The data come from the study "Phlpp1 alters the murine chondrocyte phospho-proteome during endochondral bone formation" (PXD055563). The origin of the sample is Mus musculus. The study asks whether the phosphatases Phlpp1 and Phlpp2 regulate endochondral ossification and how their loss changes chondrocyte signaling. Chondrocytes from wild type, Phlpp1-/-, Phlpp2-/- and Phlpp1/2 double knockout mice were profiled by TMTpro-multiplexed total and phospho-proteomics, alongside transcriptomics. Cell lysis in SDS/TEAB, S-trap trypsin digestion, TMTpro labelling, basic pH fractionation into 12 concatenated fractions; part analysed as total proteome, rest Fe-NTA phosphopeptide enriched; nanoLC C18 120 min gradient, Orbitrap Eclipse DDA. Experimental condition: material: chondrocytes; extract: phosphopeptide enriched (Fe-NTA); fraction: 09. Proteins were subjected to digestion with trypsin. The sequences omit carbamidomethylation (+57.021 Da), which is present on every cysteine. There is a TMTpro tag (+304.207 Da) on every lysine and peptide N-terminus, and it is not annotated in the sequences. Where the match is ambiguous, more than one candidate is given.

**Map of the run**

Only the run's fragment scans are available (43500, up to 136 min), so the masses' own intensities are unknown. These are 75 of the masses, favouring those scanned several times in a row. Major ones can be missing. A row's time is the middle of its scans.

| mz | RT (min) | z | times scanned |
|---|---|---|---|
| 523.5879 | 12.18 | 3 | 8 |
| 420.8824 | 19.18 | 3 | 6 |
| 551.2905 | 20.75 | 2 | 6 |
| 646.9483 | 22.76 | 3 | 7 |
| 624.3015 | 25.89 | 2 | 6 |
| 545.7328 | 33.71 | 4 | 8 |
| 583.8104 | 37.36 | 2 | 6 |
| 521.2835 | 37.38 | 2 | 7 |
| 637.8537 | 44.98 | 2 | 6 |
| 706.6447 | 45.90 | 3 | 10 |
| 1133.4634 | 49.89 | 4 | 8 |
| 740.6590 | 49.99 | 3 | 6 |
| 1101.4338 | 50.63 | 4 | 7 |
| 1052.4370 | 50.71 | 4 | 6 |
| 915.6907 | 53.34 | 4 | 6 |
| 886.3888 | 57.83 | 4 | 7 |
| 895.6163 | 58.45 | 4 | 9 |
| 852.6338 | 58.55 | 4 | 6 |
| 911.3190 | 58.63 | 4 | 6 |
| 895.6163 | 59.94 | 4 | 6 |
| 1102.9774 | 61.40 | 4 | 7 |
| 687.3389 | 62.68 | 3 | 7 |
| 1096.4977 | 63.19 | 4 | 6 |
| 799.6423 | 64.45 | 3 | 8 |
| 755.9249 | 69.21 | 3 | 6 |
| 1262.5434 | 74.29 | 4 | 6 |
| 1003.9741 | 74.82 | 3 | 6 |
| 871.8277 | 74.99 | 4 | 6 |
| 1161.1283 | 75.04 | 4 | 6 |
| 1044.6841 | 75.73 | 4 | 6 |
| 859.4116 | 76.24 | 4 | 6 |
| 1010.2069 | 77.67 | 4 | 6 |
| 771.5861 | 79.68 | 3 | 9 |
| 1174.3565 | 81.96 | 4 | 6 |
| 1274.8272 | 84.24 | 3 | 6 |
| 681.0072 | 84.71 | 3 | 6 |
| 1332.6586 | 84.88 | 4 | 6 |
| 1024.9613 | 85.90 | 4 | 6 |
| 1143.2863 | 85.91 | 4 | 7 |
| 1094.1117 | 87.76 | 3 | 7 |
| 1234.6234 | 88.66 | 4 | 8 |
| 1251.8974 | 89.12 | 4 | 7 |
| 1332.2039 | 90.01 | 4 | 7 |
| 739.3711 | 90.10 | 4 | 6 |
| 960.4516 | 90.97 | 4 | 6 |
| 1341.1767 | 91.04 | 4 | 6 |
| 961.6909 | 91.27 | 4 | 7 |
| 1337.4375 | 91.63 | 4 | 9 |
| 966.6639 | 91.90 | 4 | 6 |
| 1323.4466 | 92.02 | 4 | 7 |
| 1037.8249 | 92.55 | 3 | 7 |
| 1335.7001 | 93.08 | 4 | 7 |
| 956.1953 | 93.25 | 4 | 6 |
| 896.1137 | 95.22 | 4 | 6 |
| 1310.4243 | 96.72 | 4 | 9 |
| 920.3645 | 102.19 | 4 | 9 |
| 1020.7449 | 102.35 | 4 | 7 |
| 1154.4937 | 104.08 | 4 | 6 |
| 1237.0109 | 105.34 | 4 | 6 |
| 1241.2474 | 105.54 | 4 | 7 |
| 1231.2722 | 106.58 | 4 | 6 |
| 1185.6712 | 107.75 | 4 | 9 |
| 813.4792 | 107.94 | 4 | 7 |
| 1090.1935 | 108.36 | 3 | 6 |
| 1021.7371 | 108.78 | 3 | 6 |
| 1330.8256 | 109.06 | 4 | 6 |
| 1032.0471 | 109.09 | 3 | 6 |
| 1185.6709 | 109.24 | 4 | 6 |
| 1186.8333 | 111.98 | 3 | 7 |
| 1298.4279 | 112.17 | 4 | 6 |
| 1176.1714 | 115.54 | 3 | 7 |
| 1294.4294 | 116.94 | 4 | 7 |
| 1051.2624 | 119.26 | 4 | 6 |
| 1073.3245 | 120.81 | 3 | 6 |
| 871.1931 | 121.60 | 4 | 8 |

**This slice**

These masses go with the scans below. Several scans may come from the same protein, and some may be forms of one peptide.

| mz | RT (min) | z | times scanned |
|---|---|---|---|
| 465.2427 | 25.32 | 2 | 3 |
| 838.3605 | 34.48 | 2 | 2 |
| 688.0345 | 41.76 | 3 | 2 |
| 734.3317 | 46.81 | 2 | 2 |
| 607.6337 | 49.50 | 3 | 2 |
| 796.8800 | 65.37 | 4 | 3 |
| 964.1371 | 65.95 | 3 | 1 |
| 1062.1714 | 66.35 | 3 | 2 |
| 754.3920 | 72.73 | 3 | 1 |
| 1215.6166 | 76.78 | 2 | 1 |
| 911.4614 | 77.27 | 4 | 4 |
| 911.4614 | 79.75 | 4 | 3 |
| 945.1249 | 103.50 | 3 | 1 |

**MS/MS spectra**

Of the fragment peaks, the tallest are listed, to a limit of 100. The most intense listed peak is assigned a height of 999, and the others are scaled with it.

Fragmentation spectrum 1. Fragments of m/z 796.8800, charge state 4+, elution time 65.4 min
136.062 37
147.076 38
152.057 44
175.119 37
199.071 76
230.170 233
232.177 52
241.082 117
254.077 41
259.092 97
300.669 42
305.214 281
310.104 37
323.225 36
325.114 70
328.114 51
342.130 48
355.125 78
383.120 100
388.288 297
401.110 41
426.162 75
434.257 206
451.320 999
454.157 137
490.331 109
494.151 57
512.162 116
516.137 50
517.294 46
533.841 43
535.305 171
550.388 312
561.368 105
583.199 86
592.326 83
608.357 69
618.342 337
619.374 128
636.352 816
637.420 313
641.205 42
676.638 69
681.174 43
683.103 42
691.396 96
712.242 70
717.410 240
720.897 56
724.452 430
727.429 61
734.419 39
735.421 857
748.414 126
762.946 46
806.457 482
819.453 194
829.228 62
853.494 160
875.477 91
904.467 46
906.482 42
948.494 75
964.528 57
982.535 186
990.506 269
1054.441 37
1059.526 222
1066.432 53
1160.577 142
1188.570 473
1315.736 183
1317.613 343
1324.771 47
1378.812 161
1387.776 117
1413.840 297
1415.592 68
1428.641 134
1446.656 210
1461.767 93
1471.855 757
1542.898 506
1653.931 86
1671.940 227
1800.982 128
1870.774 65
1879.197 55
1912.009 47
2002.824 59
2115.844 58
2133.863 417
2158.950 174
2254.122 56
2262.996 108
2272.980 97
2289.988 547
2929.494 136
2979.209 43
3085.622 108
Peptide: ETTVAS(ph)DS(ph)EEEAGKEESSVK
Posterior probability: 99%
Competing matches: none found
From: Protein IWS1 homolog (Iws1, Q8C1D8)
Assigned peaks: {"241.08": "internal-EE-H2O", "259.09": "internal-EE", "305.21": "intact tag", "434.26": "b1", "451.32": "y1", "490.33": "internal-GK", "517.29": "b2-H2O", "535.31": "b2", "550.39": "y2", "561.37": "internal-AGK", "608.36": "a3", "618.34": "b3-H2O", "619.37": "internal-GKE", "636.35": "b3", "637.42": "y3", "691.40": "internal-KEE", "717.41": "b4-H2O", "724.45": "y4", "727.43": "y8-H2O^2+", "735.42": "b4", "748.41": "internal-GKEE", "762.95": "y9-H2O^2+", "806.46": "b5", "853.49": "y5", "875.48": "b6-H3PO4", "964.53": "y6-H2O", "982.54": "y6", "990.51": "b7-H3PO4", "1415.59": "b10-H3PO4", "1471.86": "y8", "1542.90": "y9", "1653.93": "y10-H2O", "1671.94": "y10", "1800.98": "y11", "1912.01": "y12-H2O"}

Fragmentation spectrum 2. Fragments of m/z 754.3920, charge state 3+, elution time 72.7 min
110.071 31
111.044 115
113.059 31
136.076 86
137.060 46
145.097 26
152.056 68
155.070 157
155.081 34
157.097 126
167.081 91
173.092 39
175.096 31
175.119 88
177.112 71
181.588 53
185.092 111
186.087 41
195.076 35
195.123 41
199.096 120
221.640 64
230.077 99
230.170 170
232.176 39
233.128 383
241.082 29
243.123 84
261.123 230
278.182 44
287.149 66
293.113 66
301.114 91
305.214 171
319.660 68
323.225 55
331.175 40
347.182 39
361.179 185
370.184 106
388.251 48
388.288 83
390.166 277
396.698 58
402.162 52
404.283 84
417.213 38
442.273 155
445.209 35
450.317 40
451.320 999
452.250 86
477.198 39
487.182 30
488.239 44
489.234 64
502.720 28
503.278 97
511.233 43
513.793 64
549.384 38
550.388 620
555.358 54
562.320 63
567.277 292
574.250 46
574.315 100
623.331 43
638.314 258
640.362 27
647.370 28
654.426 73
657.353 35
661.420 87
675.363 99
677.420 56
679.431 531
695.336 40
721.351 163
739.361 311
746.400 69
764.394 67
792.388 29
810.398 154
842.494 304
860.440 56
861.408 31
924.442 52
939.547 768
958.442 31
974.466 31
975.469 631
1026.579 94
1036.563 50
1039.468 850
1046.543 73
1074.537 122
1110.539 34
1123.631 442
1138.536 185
Peptide: M(ox)DATANDVPSPYEVK
Posterior probability: 99%
Competing matches: none found
From: Protein disulfide-isomerase A3 (Pdia3, P27773)
Assigned peaks: {"136.08": "Y immonium", "145.10": "internal-AT-CO", "155.08": "internal-AT-H2O", "157.10": "internal-PS-CO", "167.08": "internal-PS-H2O", "173.09": "internal-AT", "185.09": "internal-PS", "186.09": "internal-AN", "230.08": "internal-ND", "233.13": "internal-PY-CO", "261.12": "internal-PY", "293.11": "internal-YE", "301.11": "internal-AND", "305.21": "intact tag", "390.17": "internal-PYE", "402.16": "internal-TAND", "445.21": "internal-PSPY", "451.32": "y1", "452.25": "b1", "477.20": "internal-SPYE", "489.23": "internal-PYEV", "503.28": "b2-CH4SO", "513.79": "y6^2+", "550.39": "y2", "562.32": "y7^2+", "567.28": "b2", "574.25": "internal-PSPYE", "574.32": "b3-CH4SO", "638.31": "b3", "661.42": "y3-H2O", "675.36": "b4-CH4SO", "679.43": "y3", "721.35": "b4-H2O", "739.36": "b4", "746.40": "b5-CH4SO", "792.39": "b5-H2O", "810.40": "b5", "842.49": "y4", "860.44": "b6-CH4SO", "924.44": "b6", "939.55": "y5", "975.47": "b7-CH4SO", "1026.58": "y6", "1039.47": "b7", "1074.54": "b8-CH4SO", "1110.54": "a8", "1123.63": "y7", "1138.54": "b8"}

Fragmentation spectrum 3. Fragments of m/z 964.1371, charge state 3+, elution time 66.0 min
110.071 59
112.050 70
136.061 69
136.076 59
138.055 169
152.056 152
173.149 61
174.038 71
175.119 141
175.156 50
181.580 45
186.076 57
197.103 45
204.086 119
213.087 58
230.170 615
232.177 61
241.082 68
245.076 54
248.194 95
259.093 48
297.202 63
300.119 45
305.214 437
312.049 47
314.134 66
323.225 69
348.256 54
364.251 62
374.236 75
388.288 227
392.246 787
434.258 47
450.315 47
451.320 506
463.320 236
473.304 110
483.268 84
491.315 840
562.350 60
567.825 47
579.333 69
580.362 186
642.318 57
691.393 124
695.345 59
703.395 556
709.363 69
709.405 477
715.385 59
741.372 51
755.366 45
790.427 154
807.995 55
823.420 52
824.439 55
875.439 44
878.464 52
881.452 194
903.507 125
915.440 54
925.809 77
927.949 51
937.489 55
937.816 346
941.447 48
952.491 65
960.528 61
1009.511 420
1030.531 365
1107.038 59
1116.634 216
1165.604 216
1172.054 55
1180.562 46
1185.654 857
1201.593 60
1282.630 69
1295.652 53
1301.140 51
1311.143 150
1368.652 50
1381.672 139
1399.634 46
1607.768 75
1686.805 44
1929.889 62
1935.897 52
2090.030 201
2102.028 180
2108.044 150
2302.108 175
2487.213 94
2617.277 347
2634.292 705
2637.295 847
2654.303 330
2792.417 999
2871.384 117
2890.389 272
Peptide: SVPDSIGRS(ph)PESEGVGAGDEEK
Posterior probability: 99%
Competing matches: none found
From: M-phase phosphoprotein 8 (Mphosph8, Q3TYA6)
Assigned peaks: {"213.09": "internal-PD", "241.08": "internal-EE-H2O", "245.08": "internal-DE", "259.09": "internal-EE", "300.12": "internal-PDS", "305.21": "intact tag", "314.13": "internal-PES", "364.25": "a1", "392.25": "b1", "451.32": "y1", "463.32": "a2", "473.30": "b2-H2O", "491.32": "b2", "562.35": "y2-H2O", "580.36": "y2", "642.32": "b9^2+", "691.39": "y3-H2O", "703.40": "b4", "709.41": "y3", "755.37": "b11^2+", "790.43": "b5", "824.44": "y4", "881.45": "y5", "903.51": "b6", "941.45": "b15^2+", "952.49": "y6", "960.53": "b7", "1009.51": "y7", "1107.04": "b20-H3PO4^2+", "1116.63": "b8", "1165.60": "y9", "1185.65": "b9-H3PO4", "1381.67": "y11", "1607.77": "y13", "2090.03": "y18-H3PO4", "2302.11": "y20-H3PO4", "2890.39": "p"}

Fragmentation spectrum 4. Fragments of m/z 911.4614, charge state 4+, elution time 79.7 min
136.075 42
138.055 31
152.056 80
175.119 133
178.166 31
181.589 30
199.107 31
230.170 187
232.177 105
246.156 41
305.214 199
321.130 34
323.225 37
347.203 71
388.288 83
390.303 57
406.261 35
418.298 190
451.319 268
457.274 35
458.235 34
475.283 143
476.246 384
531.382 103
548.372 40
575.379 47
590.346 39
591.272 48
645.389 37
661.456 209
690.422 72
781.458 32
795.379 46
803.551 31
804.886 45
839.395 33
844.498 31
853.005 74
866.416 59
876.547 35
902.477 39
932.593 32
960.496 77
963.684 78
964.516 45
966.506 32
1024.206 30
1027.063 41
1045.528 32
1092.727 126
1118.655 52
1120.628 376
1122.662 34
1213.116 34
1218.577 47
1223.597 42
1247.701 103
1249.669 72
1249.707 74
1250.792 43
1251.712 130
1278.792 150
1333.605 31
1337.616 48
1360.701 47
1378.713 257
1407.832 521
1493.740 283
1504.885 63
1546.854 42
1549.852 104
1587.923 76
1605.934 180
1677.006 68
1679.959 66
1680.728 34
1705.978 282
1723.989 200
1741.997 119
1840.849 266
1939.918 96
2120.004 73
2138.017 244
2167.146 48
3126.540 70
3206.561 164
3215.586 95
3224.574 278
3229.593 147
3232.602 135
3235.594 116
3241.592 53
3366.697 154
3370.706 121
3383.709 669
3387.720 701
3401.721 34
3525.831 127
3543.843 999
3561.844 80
Peptide: LLKEGEEPTVYS(ph)DDEEPKDETAR
Posterior probability: 99%
Competing matches: none found
From: Membrane-associated progesterone receptor component 1 (Pgrmc1, O55022)
Assigned peaks: {"136.08": "Y immonium", "175.12": "y1", "246.16": "y2", "305.21": "intact tag", "347.20": "y3", "390.30": "a1", "418.30": "b1", "458.24": "y4-H2O", "476.25": "y4", "531.38": "b2", "575.38": "b5^2+", "591.27": "y5", "645.39": "internal-PKD", "804.89": "y11^2+", "839.40": "y12-H3PO4^2+", "844.50": "b10-NH3^2+", "853.01": "b10^2+", "963.68": "b3", "1092.73": "b4", "1120.63": "y7", "1213.12": "b16-H3PO4^2+", "1249.67": "y8", "1250.79": "a6", "1278.79": "b6", "1360.70": "y9-H2O", "1378.71": "y9", "1407.83": "b7", "1493.74": "y10", "1504.89": "b8", "1587.92": "b9-H2O", "1605.93": "b9", "1840.85": "y13-H3PO4", "1939.92": "y14-H3PO4", "2138.02": "y16-H3PO4", "2167.15": "b14-H3PO4", "3370.71": "b22-H3PO4"}

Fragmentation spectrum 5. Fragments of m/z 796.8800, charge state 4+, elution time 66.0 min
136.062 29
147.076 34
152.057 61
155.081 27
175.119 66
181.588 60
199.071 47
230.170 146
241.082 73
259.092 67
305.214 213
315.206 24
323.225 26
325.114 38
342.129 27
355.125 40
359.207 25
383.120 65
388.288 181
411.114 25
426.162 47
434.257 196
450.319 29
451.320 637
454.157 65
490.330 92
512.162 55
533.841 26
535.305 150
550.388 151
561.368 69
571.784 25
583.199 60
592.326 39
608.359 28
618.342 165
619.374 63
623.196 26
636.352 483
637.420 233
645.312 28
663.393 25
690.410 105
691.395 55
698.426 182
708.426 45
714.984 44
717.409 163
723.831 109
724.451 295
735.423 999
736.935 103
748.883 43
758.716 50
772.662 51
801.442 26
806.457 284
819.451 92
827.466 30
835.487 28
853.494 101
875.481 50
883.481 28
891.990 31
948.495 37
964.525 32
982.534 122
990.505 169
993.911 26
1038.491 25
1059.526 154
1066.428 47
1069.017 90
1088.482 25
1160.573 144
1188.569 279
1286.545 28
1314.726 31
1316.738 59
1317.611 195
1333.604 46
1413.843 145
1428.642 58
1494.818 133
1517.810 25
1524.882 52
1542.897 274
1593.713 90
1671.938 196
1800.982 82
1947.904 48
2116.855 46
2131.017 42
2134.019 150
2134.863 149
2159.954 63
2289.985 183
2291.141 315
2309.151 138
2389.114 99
Same precursor as scan 1. Shared peaks include scan 1's y2, y3, y4, y5, y6, y9, y10 and y11.
Peptide: ETTVAS(ph)DS(ph)EEEAGKEESSVK
Posterior probability: 99%
Competing matches: none found
From: Protein IWS1 homolog (Iws1, Q8C1D8)
Assigned peaks: {"241.08": "internal-EE-H2O", "259.09": "internal-EE", "305.21": "intact tag", "434.26": "b1", "451.32": "y1", "490.33": "internal-GK", "535.31": "b2", "550.39": "y2", "561.37": "internal-AGK", "608.36": "a3", "618.34": "b3-H2O", "619.37": "internal-GKE", "636.35": "b3", "637.42": "y3", "690.41": "internal-EAGK", "691.40": "internal-KEE", "717.41": "b4-H2O", "724.45": "y4", "735.42": "b4", "806.46": "b5", "827.47": "y10-H2O^2+", "835.49": "y5-H2O", "853.49": "y5", "875.48": "b6-H3PO4", "891.99": "y11-H2O^2+", "964.53": "y6-H2O", "982.53": "y6", "990.51": "b7-H3PO4", "1088.48": "b7", "1286.55": "b9-H3PO4", "1524.88": "y9-H2O", "1542.90": "y9", "1671.94": "y10", "1800.98": "y11"}

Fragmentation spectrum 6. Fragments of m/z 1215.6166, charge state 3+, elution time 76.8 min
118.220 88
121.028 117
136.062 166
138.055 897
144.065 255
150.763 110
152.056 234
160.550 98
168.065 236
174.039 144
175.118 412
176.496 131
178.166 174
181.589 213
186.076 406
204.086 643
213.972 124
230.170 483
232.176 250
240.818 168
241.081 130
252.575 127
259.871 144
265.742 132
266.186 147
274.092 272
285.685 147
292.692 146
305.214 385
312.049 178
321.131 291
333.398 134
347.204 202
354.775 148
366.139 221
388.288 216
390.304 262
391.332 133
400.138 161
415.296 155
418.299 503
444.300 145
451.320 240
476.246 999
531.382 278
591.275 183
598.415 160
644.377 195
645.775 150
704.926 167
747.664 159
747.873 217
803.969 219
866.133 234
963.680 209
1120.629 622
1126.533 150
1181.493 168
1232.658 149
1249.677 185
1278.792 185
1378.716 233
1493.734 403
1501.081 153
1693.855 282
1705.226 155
Peptide: LLKEGEEPT(ph)VYSDDEEPKDETAR via the M+2 peak
Posterior probability: 35%
Competing matches: LLKEGEEPTVY(ph)SDDEEPKDETAR via the M+2 peak [35%]; LLKEGEEPTVYS(ph)DDEEPKDETAR via the M+2 peak [30%]
From: Membrane-associated progesterone receptor component 1 (Pgrmc1, O55022)
Assigned peaks under the best match: {"175.12": "y1", "305.21": "intact tag", "347.20": "y3", "390.30": "a1", "418.30": "b1", "476.25": "y4", "531.38": "b2", "591.28": "y5", "963.68": "b3", "1120.63": "y7", "1232.66": "y8-NH3", "1249.68": "y8", "1278.79": "b6", "1378.72": "y9", "1493.73": "y10"}

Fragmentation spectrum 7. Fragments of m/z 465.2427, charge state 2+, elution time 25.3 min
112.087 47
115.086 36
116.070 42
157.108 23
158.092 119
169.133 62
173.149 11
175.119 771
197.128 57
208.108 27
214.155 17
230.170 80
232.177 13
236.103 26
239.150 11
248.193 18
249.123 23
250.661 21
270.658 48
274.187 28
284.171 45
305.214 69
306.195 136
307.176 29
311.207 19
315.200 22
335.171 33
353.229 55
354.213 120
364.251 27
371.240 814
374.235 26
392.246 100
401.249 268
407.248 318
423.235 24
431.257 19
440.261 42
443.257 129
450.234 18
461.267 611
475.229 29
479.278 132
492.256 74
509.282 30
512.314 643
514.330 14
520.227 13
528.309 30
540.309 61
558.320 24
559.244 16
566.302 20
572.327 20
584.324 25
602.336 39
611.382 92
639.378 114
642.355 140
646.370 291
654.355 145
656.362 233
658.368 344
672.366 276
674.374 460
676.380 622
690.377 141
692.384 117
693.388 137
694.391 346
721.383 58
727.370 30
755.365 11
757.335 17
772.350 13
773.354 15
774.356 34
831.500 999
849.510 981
Peptide: no reliable match

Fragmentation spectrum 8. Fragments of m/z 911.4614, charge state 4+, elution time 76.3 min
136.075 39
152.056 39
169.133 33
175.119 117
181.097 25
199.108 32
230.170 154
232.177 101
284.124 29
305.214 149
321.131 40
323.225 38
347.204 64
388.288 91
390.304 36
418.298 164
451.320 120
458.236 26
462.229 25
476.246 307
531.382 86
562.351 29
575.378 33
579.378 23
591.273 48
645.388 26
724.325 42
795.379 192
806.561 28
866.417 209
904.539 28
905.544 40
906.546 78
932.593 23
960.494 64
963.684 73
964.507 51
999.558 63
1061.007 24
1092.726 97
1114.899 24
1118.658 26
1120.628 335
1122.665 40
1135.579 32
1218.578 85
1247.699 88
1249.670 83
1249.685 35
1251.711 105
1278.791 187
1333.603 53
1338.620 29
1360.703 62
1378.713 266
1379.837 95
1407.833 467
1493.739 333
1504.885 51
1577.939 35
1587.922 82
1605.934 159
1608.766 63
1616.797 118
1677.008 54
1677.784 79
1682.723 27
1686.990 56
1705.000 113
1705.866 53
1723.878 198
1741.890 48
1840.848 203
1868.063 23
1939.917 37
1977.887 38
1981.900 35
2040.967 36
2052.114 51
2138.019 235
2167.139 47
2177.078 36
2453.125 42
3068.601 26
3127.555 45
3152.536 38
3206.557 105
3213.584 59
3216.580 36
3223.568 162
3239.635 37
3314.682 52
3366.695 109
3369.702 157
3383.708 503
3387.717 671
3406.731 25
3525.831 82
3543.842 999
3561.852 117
The same precursor as scan 4, but 3 min earlier. Shared peaks include scan 4's y1, y3, y4, y5, y7, y8, y9 and y10.
Peptide: LLKEGEEPTVYS(ph)DDEEPKDETAR
Posterior probability: 99%
Competing matches: none found
From: Membrane-associated progesterone receptor component 1 (Pgrmc1, O55022)
Assigned peaks: {"136.08": "Y immonium", "175.12": "y1", "305.21": "intact tag", "347.20": "y3", "390.30": "a1", "418.30": "b1", "458.24": "y4-H2O", "476.25": "y4", "531.38": "b2", "575.38": "b5^2+", "591.27": "y5", "645.39": "internal-PKD", "963.68": "b3", "1092.73": "b4", "1120.63": "y7", "1249.67": "y8", "1278.79": "b6", "1360.70": "y9-H2O", "1378.71": "y9", "1379.84": "a7", "1407.83": "b7", "1493.74": "y10", "1504.89": "b8", "1577.94": "a9", "1587.92": "b9-H2O", "1605.93": "b9", "1608.77": "y11", "1677.01": "a10", "1677.78": "y12-H3PO4", "1686.99": "b10-H2O", "1705.00": "b10", "1840.85": "y13-H3PO4", "1868.06": "b11", "1939.92": "y14-H3PO4", "2040.97": "y15-H3PO4", "2052.11": "b13-H3PO4", "2138.02": "y16-H3PO4", "2167.14": "b14-H3PO4", "2453.13": "y19-H3PO4", "3127.56": "y22-H3PO4"}

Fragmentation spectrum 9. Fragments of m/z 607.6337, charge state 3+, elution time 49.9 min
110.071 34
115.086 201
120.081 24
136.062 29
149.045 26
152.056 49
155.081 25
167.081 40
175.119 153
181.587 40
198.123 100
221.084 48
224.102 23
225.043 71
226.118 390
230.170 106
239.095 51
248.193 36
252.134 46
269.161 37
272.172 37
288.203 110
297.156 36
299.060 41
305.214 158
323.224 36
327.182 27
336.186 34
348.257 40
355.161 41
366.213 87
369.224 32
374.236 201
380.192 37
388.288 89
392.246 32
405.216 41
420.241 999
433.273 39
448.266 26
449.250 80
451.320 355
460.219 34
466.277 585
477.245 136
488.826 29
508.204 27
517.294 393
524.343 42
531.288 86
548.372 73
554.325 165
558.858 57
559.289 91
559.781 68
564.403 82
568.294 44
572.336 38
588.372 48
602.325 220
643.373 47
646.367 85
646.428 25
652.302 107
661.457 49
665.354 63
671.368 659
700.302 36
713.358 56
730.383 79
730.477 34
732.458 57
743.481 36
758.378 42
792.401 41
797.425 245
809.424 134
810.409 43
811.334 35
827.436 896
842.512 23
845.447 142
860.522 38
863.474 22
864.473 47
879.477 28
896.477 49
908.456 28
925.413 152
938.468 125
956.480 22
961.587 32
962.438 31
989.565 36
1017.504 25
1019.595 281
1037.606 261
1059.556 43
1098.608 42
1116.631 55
Peptide: DPPGPQPQASSS(ph)IR
Posterior probability: 35%
Competing matches: DPPGPQPQASS(ph)SIR [35%]; DPPGPQPQAS(ph)SSIR [30%]
From: Pro-interleukin-16 (Il16, O54824)
Assigned peaks under the best match: {"175.12": "y1", "252.13": "internal-PPG", "288.20": "y2", "297.16": "internal-PQA", "305.21": "intact tag", "380.19": "internal-PGPQ", "392.25": "a1", "420.24": "b1", "477.25": "internal-PPGPQ", "517.29": "b2", "531.29": "y5-H3PO4", "602.33": "y6-H3PO4", "643.37": "a4", "671.37": "b4", "700.30": "y6", "730.38": "y7-H3PO4", "811.33": "y7-NH3", "827.44": "y8-H3PO4", "896.48": "b6", "925.41": "y8"}

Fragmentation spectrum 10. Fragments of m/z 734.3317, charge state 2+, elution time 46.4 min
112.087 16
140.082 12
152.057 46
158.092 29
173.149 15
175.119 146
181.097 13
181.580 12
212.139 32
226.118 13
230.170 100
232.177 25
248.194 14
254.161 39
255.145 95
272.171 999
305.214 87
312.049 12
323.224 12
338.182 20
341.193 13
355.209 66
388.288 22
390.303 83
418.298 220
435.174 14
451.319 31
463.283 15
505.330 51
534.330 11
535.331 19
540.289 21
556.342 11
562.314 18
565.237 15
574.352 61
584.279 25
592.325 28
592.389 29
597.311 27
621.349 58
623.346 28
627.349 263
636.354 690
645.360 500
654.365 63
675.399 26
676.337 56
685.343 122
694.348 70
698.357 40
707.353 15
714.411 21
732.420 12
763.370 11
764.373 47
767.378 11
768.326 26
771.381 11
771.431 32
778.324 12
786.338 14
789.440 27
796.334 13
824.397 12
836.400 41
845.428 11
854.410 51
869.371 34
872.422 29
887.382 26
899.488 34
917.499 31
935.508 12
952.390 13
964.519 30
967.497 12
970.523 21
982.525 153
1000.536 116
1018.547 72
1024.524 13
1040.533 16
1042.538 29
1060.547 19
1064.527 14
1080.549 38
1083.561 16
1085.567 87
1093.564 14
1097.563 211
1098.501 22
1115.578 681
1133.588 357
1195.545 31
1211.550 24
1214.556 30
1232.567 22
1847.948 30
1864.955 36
Peptide: LSS(ph)TGGQT(ph)PR
Posterior probability: 99%
Competing matches: none found
From: Protein IWS1 homolog (Iws1, Q8C1D8)
Assigned peaks: {"112.09": "R-NH3 immonium", "158.09": "y1-NH3", "175.12": "y1", "254.16": "y2-H2O", "255.15": "y2-NH3", "272.17": "y2", "305.21": "intact tag", "355.21": "y3-H3PO4", "390.30": "a1", "418.30": "b1", "435.17": "y3-H2O", "505.33": "b2", "540.29": "y5-H3PO4", "574.35": "b3-H3PO4", "597.31": "y6-H3PO4", "675.40": "b4-H3PO4", "685.34": "p-H3PO4^2+", "698.36": "y7-H3PO4", "732.42": "b5-H3PO4", "778.32": "y7-H2O", "789.44": "b6-H3PO4", "796.33": "y7", "917.50": "b7-H3PO4", "952.39": "y9-H3PO4"}

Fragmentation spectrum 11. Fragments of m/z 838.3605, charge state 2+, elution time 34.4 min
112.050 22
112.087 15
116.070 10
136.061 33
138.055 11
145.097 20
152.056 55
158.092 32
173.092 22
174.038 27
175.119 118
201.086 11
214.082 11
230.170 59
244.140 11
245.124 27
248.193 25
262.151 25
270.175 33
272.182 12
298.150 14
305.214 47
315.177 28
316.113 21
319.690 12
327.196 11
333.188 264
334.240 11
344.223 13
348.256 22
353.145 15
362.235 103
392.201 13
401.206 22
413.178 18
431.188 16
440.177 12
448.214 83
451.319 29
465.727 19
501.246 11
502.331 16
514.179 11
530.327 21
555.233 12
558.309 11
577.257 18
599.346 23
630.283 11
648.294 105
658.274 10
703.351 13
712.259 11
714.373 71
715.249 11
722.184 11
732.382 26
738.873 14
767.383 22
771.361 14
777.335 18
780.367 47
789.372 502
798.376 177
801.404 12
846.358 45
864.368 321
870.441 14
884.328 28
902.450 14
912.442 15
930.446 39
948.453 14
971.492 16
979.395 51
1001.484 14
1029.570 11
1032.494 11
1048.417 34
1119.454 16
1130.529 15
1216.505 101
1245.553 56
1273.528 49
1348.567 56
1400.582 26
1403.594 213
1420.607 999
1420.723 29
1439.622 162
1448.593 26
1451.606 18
Peptide: GPAS(ph)DSEAEDASR
Posterior probability: 98%
Competing matches: none found
From: Protein IWS1 homolog (Iws1, Q8C1D8)
Assigned peaks: {"112.09": "R-NH3 immonium", "158.09": "y1-NH3", "173.09": "internal-EA-CO", "175.12": "y1", "201.09": "internal-EA", "244.14": "y2-H2O", "245.12": "y2-NH3", "262.15": "y2", "305.21": "intact tag", "315.18": "y3-H2O", "316.11": "internal-AED", "333.19": "y3", "334.24": "a1", "362.24": "b1", "431.19": "y4-NH3", "448.21": "y4", "502.33": "a3", "530.33": "b3", "577.26": "y5", "599.35": "b4-H3PO4", "630.28": "y6-H2O", "648.29": "y6", "714.37": "b5-H3PO4", "777.34": "y7", "789.37": "p-H3PO4^2+", "801.40": "b6-H3PO4", "846.36": "y8-H2O", "864.37": "y8", "930.45": "b7-H3PO4", "979.40": "y9", "1001.48": "b8-H3PO4", "1048.42": "y10-H3PO4", "1119.45": "y11-H3PO4", "1130.53": "b9-H3PO4", "1216.51": "y12-H3PO4", "1245.55": "b10-H3PO4"}

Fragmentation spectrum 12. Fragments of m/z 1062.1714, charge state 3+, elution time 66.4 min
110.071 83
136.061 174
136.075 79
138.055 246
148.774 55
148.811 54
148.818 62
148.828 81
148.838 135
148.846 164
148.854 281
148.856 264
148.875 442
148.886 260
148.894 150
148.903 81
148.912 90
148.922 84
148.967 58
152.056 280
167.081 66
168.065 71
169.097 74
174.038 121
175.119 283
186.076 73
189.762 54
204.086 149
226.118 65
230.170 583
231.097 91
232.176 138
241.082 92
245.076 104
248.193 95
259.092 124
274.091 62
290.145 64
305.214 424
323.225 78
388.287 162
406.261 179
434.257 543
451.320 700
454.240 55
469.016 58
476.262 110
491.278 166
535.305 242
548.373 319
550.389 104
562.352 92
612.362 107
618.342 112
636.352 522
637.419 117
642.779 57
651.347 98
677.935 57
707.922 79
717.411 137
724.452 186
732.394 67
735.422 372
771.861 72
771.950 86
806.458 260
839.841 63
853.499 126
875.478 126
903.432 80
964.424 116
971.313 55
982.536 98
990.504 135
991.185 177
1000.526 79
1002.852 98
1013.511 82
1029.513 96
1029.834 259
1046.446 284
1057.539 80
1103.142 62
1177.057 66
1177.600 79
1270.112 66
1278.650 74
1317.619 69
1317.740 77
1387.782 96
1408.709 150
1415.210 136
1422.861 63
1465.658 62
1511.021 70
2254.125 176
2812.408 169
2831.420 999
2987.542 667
Same neutral mass as scan 1, in a different charge state. The peaks in common include scan 1's b4, b5, y1, y2, y3, y4, y5 and y6.
Peptide: ETTVAS(ph)DS(ph)EEEAGKEESSVK
Posterior probability: 99%
Competing matches: none found
From: Protein IWS1 homolog (Iws1, Q8C1D8)
Assigned peaks: {"305.21": "intact tag", "406.26": "a1", "434.26": "b1", "451.32": "y1", "535.31": "b2", "550.39": "y2", "618.34": "b3-H2O", "636.35": "b3", "637.42": "y3", "707.92": "y7^2+", "717.41": "b4-H2O", "724.45": "y4", "735.42": "b4", "771.95": "y9^2+", "806.46": "b5", "853.50": "y5", "875.48": "b6-H3PO4", "982.54": "y6", "990.50": "b7-H3PO4", "1029.51": "p-H3PO4^3+", "1057.54": "y14-H3PO4^2+"}

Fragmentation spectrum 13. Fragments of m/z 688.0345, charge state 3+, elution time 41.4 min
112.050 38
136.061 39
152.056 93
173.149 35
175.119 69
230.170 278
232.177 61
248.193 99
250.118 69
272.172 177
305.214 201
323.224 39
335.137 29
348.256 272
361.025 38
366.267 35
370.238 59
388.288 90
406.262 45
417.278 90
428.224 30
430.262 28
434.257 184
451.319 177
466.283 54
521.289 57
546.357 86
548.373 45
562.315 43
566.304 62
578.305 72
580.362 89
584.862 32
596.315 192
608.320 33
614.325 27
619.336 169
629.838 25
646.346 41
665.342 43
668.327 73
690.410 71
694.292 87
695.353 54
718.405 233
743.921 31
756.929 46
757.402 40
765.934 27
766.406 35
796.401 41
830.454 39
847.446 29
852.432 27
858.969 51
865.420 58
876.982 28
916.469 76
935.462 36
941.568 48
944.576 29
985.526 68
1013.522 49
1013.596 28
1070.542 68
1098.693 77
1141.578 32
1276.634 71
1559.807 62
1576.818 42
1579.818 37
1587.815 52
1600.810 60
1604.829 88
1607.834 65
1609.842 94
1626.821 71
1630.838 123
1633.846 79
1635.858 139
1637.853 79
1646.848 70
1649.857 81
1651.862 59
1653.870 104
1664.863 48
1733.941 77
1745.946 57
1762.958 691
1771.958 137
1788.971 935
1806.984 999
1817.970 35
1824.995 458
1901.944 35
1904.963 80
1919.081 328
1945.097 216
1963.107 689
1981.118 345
Peptide: ESSSTS(ph)SKEK
Posterior probability: 65%
Competing matches: ESSSTSS(ph)KEK [20%]
From: Pro-interleukin-16 (Il16, O54824)
Assigned peaks under the best match: {"305.21": "intact tag", "406.26": "a1", "434.26": "b1", "451.32": "y1", "521.29": "b2", "580.36": "y2", "584.86": "y5-H3PO4^2+", "608.32": "b3", "695.35": "b4", "757.40": "b9-H3PO4^2+", "765.93": "y9-H3PO4^2+", "796.40": "b5", "865.42": "b6-H3PO4"}

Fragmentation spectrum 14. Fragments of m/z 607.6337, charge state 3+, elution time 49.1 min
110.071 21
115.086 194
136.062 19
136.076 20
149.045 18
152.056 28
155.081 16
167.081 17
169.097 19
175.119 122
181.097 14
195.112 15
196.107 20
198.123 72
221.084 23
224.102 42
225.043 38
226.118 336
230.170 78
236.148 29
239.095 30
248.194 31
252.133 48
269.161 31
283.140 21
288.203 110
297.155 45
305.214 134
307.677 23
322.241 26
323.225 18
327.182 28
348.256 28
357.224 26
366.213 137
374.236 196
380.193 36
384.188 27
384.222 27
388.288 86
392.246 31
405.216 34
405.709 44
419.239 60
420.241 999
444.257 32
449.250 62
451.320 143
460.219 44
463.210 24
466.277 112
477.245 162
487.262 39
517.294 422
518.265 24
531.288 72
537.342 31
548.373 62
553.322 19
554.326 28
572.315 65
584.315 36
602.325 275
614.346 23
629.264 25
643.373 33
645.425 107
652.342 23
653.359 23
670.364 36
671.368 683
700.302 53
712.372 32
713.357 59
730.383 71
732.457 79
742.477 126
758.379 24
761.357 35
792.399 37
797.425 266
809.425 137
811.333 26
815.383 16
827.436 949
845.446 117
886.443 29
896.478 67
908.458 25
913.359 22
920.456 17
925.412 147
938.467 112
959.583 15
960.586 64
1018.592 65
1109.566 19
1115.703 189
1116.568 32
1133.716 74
Peptide: DPPGPQPQASSS(ph)IR
Posterior probability: 75%
Competing matches: DPPGPQPQASS(ph)SIR [20%]; DPPGPQPQAS(ph)SSIR [5%]
From: Pro-interleukin-16 (Il16, O54824)
Assigned peaks under the best match: {"155.08": "internal-PG", "175.12": "y1", "195.11": "internal-PP", "198.12": "internal-PQ-CO", "226.12": "internal-PQ", "252.13": "internal-PPG", "283.14": "internal-GPQ", "288.20": "y2", "297.16": "internal-PQA", "305.21": "intact tag", "357.22": "y3-H3PO4", "380.19": "internal-PGPQ", "384.19": "internal-PQAS", "392.25": "a1", "420.24": "b1", "444.26": "y4-H3PO4", "463.21": "y8^2+", "477.25": "internal-PPGPQ", "517.29": "b2", "531.29": "y5-H3PO4", "602.33": "y6-H3PO4", "614.35": "b3", "629.26": "y5", "643.37": "a4", "652.34": "y13-H3PO4^2+", "653.36": "b4-H2O", "671.37": "b4", "700.30": "y6", "730.38": "y7-H3PO4", "811.33": "y7-NH3", "827.44": "y8-H3PO4", "896.48": "b6", "925.41": "y8", "1109.57": "y11-H3PO4"}

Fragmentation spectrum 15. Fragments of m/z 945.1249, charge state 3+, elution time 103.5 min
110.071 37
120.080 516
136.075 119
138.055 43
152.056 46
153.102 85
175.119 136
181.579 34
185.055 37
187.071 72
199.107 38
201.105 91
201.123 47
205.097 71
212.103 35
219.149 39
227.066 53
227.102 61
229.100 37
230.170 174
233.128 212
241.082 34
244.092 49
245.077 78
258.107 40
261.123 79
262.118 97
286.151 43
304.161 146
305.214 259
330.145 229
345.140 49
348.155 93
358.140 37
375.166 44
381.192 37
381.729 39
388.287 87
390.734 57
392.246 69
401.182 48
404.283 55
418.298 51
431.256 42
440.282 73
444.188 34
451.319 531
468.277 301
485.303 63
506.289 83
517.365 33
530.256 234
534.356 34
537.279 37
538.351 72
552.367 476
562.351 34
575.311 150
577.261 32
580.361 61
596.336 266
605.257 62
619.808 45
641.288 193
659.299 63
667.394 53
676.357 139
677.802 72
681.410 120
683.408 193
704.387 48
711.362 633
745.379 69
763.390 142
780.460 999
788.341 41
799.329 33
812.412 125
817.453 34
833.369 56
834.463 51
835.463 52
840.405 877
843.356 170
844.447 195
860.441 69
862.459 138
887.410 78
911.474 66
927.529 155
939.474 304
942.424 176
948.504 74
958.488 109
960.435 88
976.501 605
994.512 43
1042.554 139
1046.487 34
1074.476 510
Peptide: SNS(ph)TSVNPYSAGEIDFPMTK
Posterior probability: 85%
Competing matches: SNST(ph)SVNPYSAGEIDFPMTK [10%]
From: Pro-interleukin-16 (Il16, O54824)
Assigned peaks under the best match: {"120.08": "F immonium", "136.08": "Y immonium", "187.07": "internal-GE", "201.11": "internal-PM-CO", "212.10": "internal-NP", "229.10": "internal-PM", "233.13": "internal-PY-CO", "258.11": "internal-AGE", "261.12": "internal-PY", "305.21": "intact tag", "330.15": "internal-PYS-H2O", "345.14": "internal-SAGE", "348.16": "internal-PYS", "375.17": "internal-NPY", "381.73": "y4-H2O^2+", "390.73": "y4^2+", "392.25": "b1", "451.32": "y1", "506.29": "b2", "534.36": "y2-H2O", "552.37": "y2", "575.31": "b3-H3PO4", "605.26": "internal-PYSAGE", "676.36": "b4-H3PO4", "683.41": "y3", "763.39": "b5-H3PO4", "780.46": "y4", "843.36": "b5-H2O", "862.46": "b6-H3PO4", "927.53": "y5", "942.42": "b6-H2O", "960.44": "b6", "976.50": "b7-H3PO4", "1042.55": "y6", "1046.49": "a7", "1074.48": "b7"}

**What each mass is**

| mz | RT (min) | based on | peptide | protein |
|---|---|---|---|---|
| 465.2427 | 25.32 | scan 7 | unassigned | - |
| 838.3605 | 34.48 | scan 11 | GPAS(ph)DSEAEDASR | Iws1 |
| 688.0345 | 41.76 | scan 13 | ESSSTS(ph)SKEK (site uncertain) | Il16 |
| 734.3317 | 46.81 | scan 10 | LSS(ph)TGGQT(ph)PR | Iws1 |
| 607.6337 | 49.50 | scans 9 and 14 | DPPGPQPQASSS(ph)IR (site uncertain) | Il16 |
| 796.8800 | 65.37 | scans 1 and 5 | ETTVAS(ph)DS(ph)EEEAGKEESSVK | Iws1 |
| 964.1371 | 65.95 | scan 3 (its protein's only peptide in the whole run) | SVPDSIGRS(ph)PESEGVGAGDEEK | Mphosph8 (rests on one peptide) |
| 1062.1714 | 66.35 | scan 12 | ETTVAS(ph)DS(ph)EEEAGKEESSVK | Iws1 |
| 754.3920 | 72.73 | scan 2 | M(ox)DATANDVPSPYEVK | Pdia3 |
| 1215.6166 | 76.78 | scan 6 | LLKEGEEPT(ph)VYSDDEEPKDETAR via the M+2 peak (site uncertain) | Pgrmc1 |
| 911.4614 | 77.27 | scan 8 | LLKEGEEPTVYS(ph)DDEEPKDETAR | Pgrmc1 |
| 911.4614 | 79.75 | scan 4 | LLKEGEEPTVYS(ph)DDEEPKDETAR | Pgrmc1 |
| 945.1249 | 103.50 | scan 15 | SNS(ph)TSVNPYSAGEIDFPMTK (site uncertain) | Il16 |

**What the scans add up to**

- Scans 1, 5, 10, 11 and 12: 3 peptides of Protein IWS1 homolog (Iws1, Q8C1D8). These scans cover residues 258-270, 379-398 and 665-674 of its 766 residues.
- Scans 9, 13, 14 and 15: 3 peptides of Pro-interleukin-16 (Il16, O54824). These scans cover residues 105-114, 137-156 and 821-834 of its 1322 residues.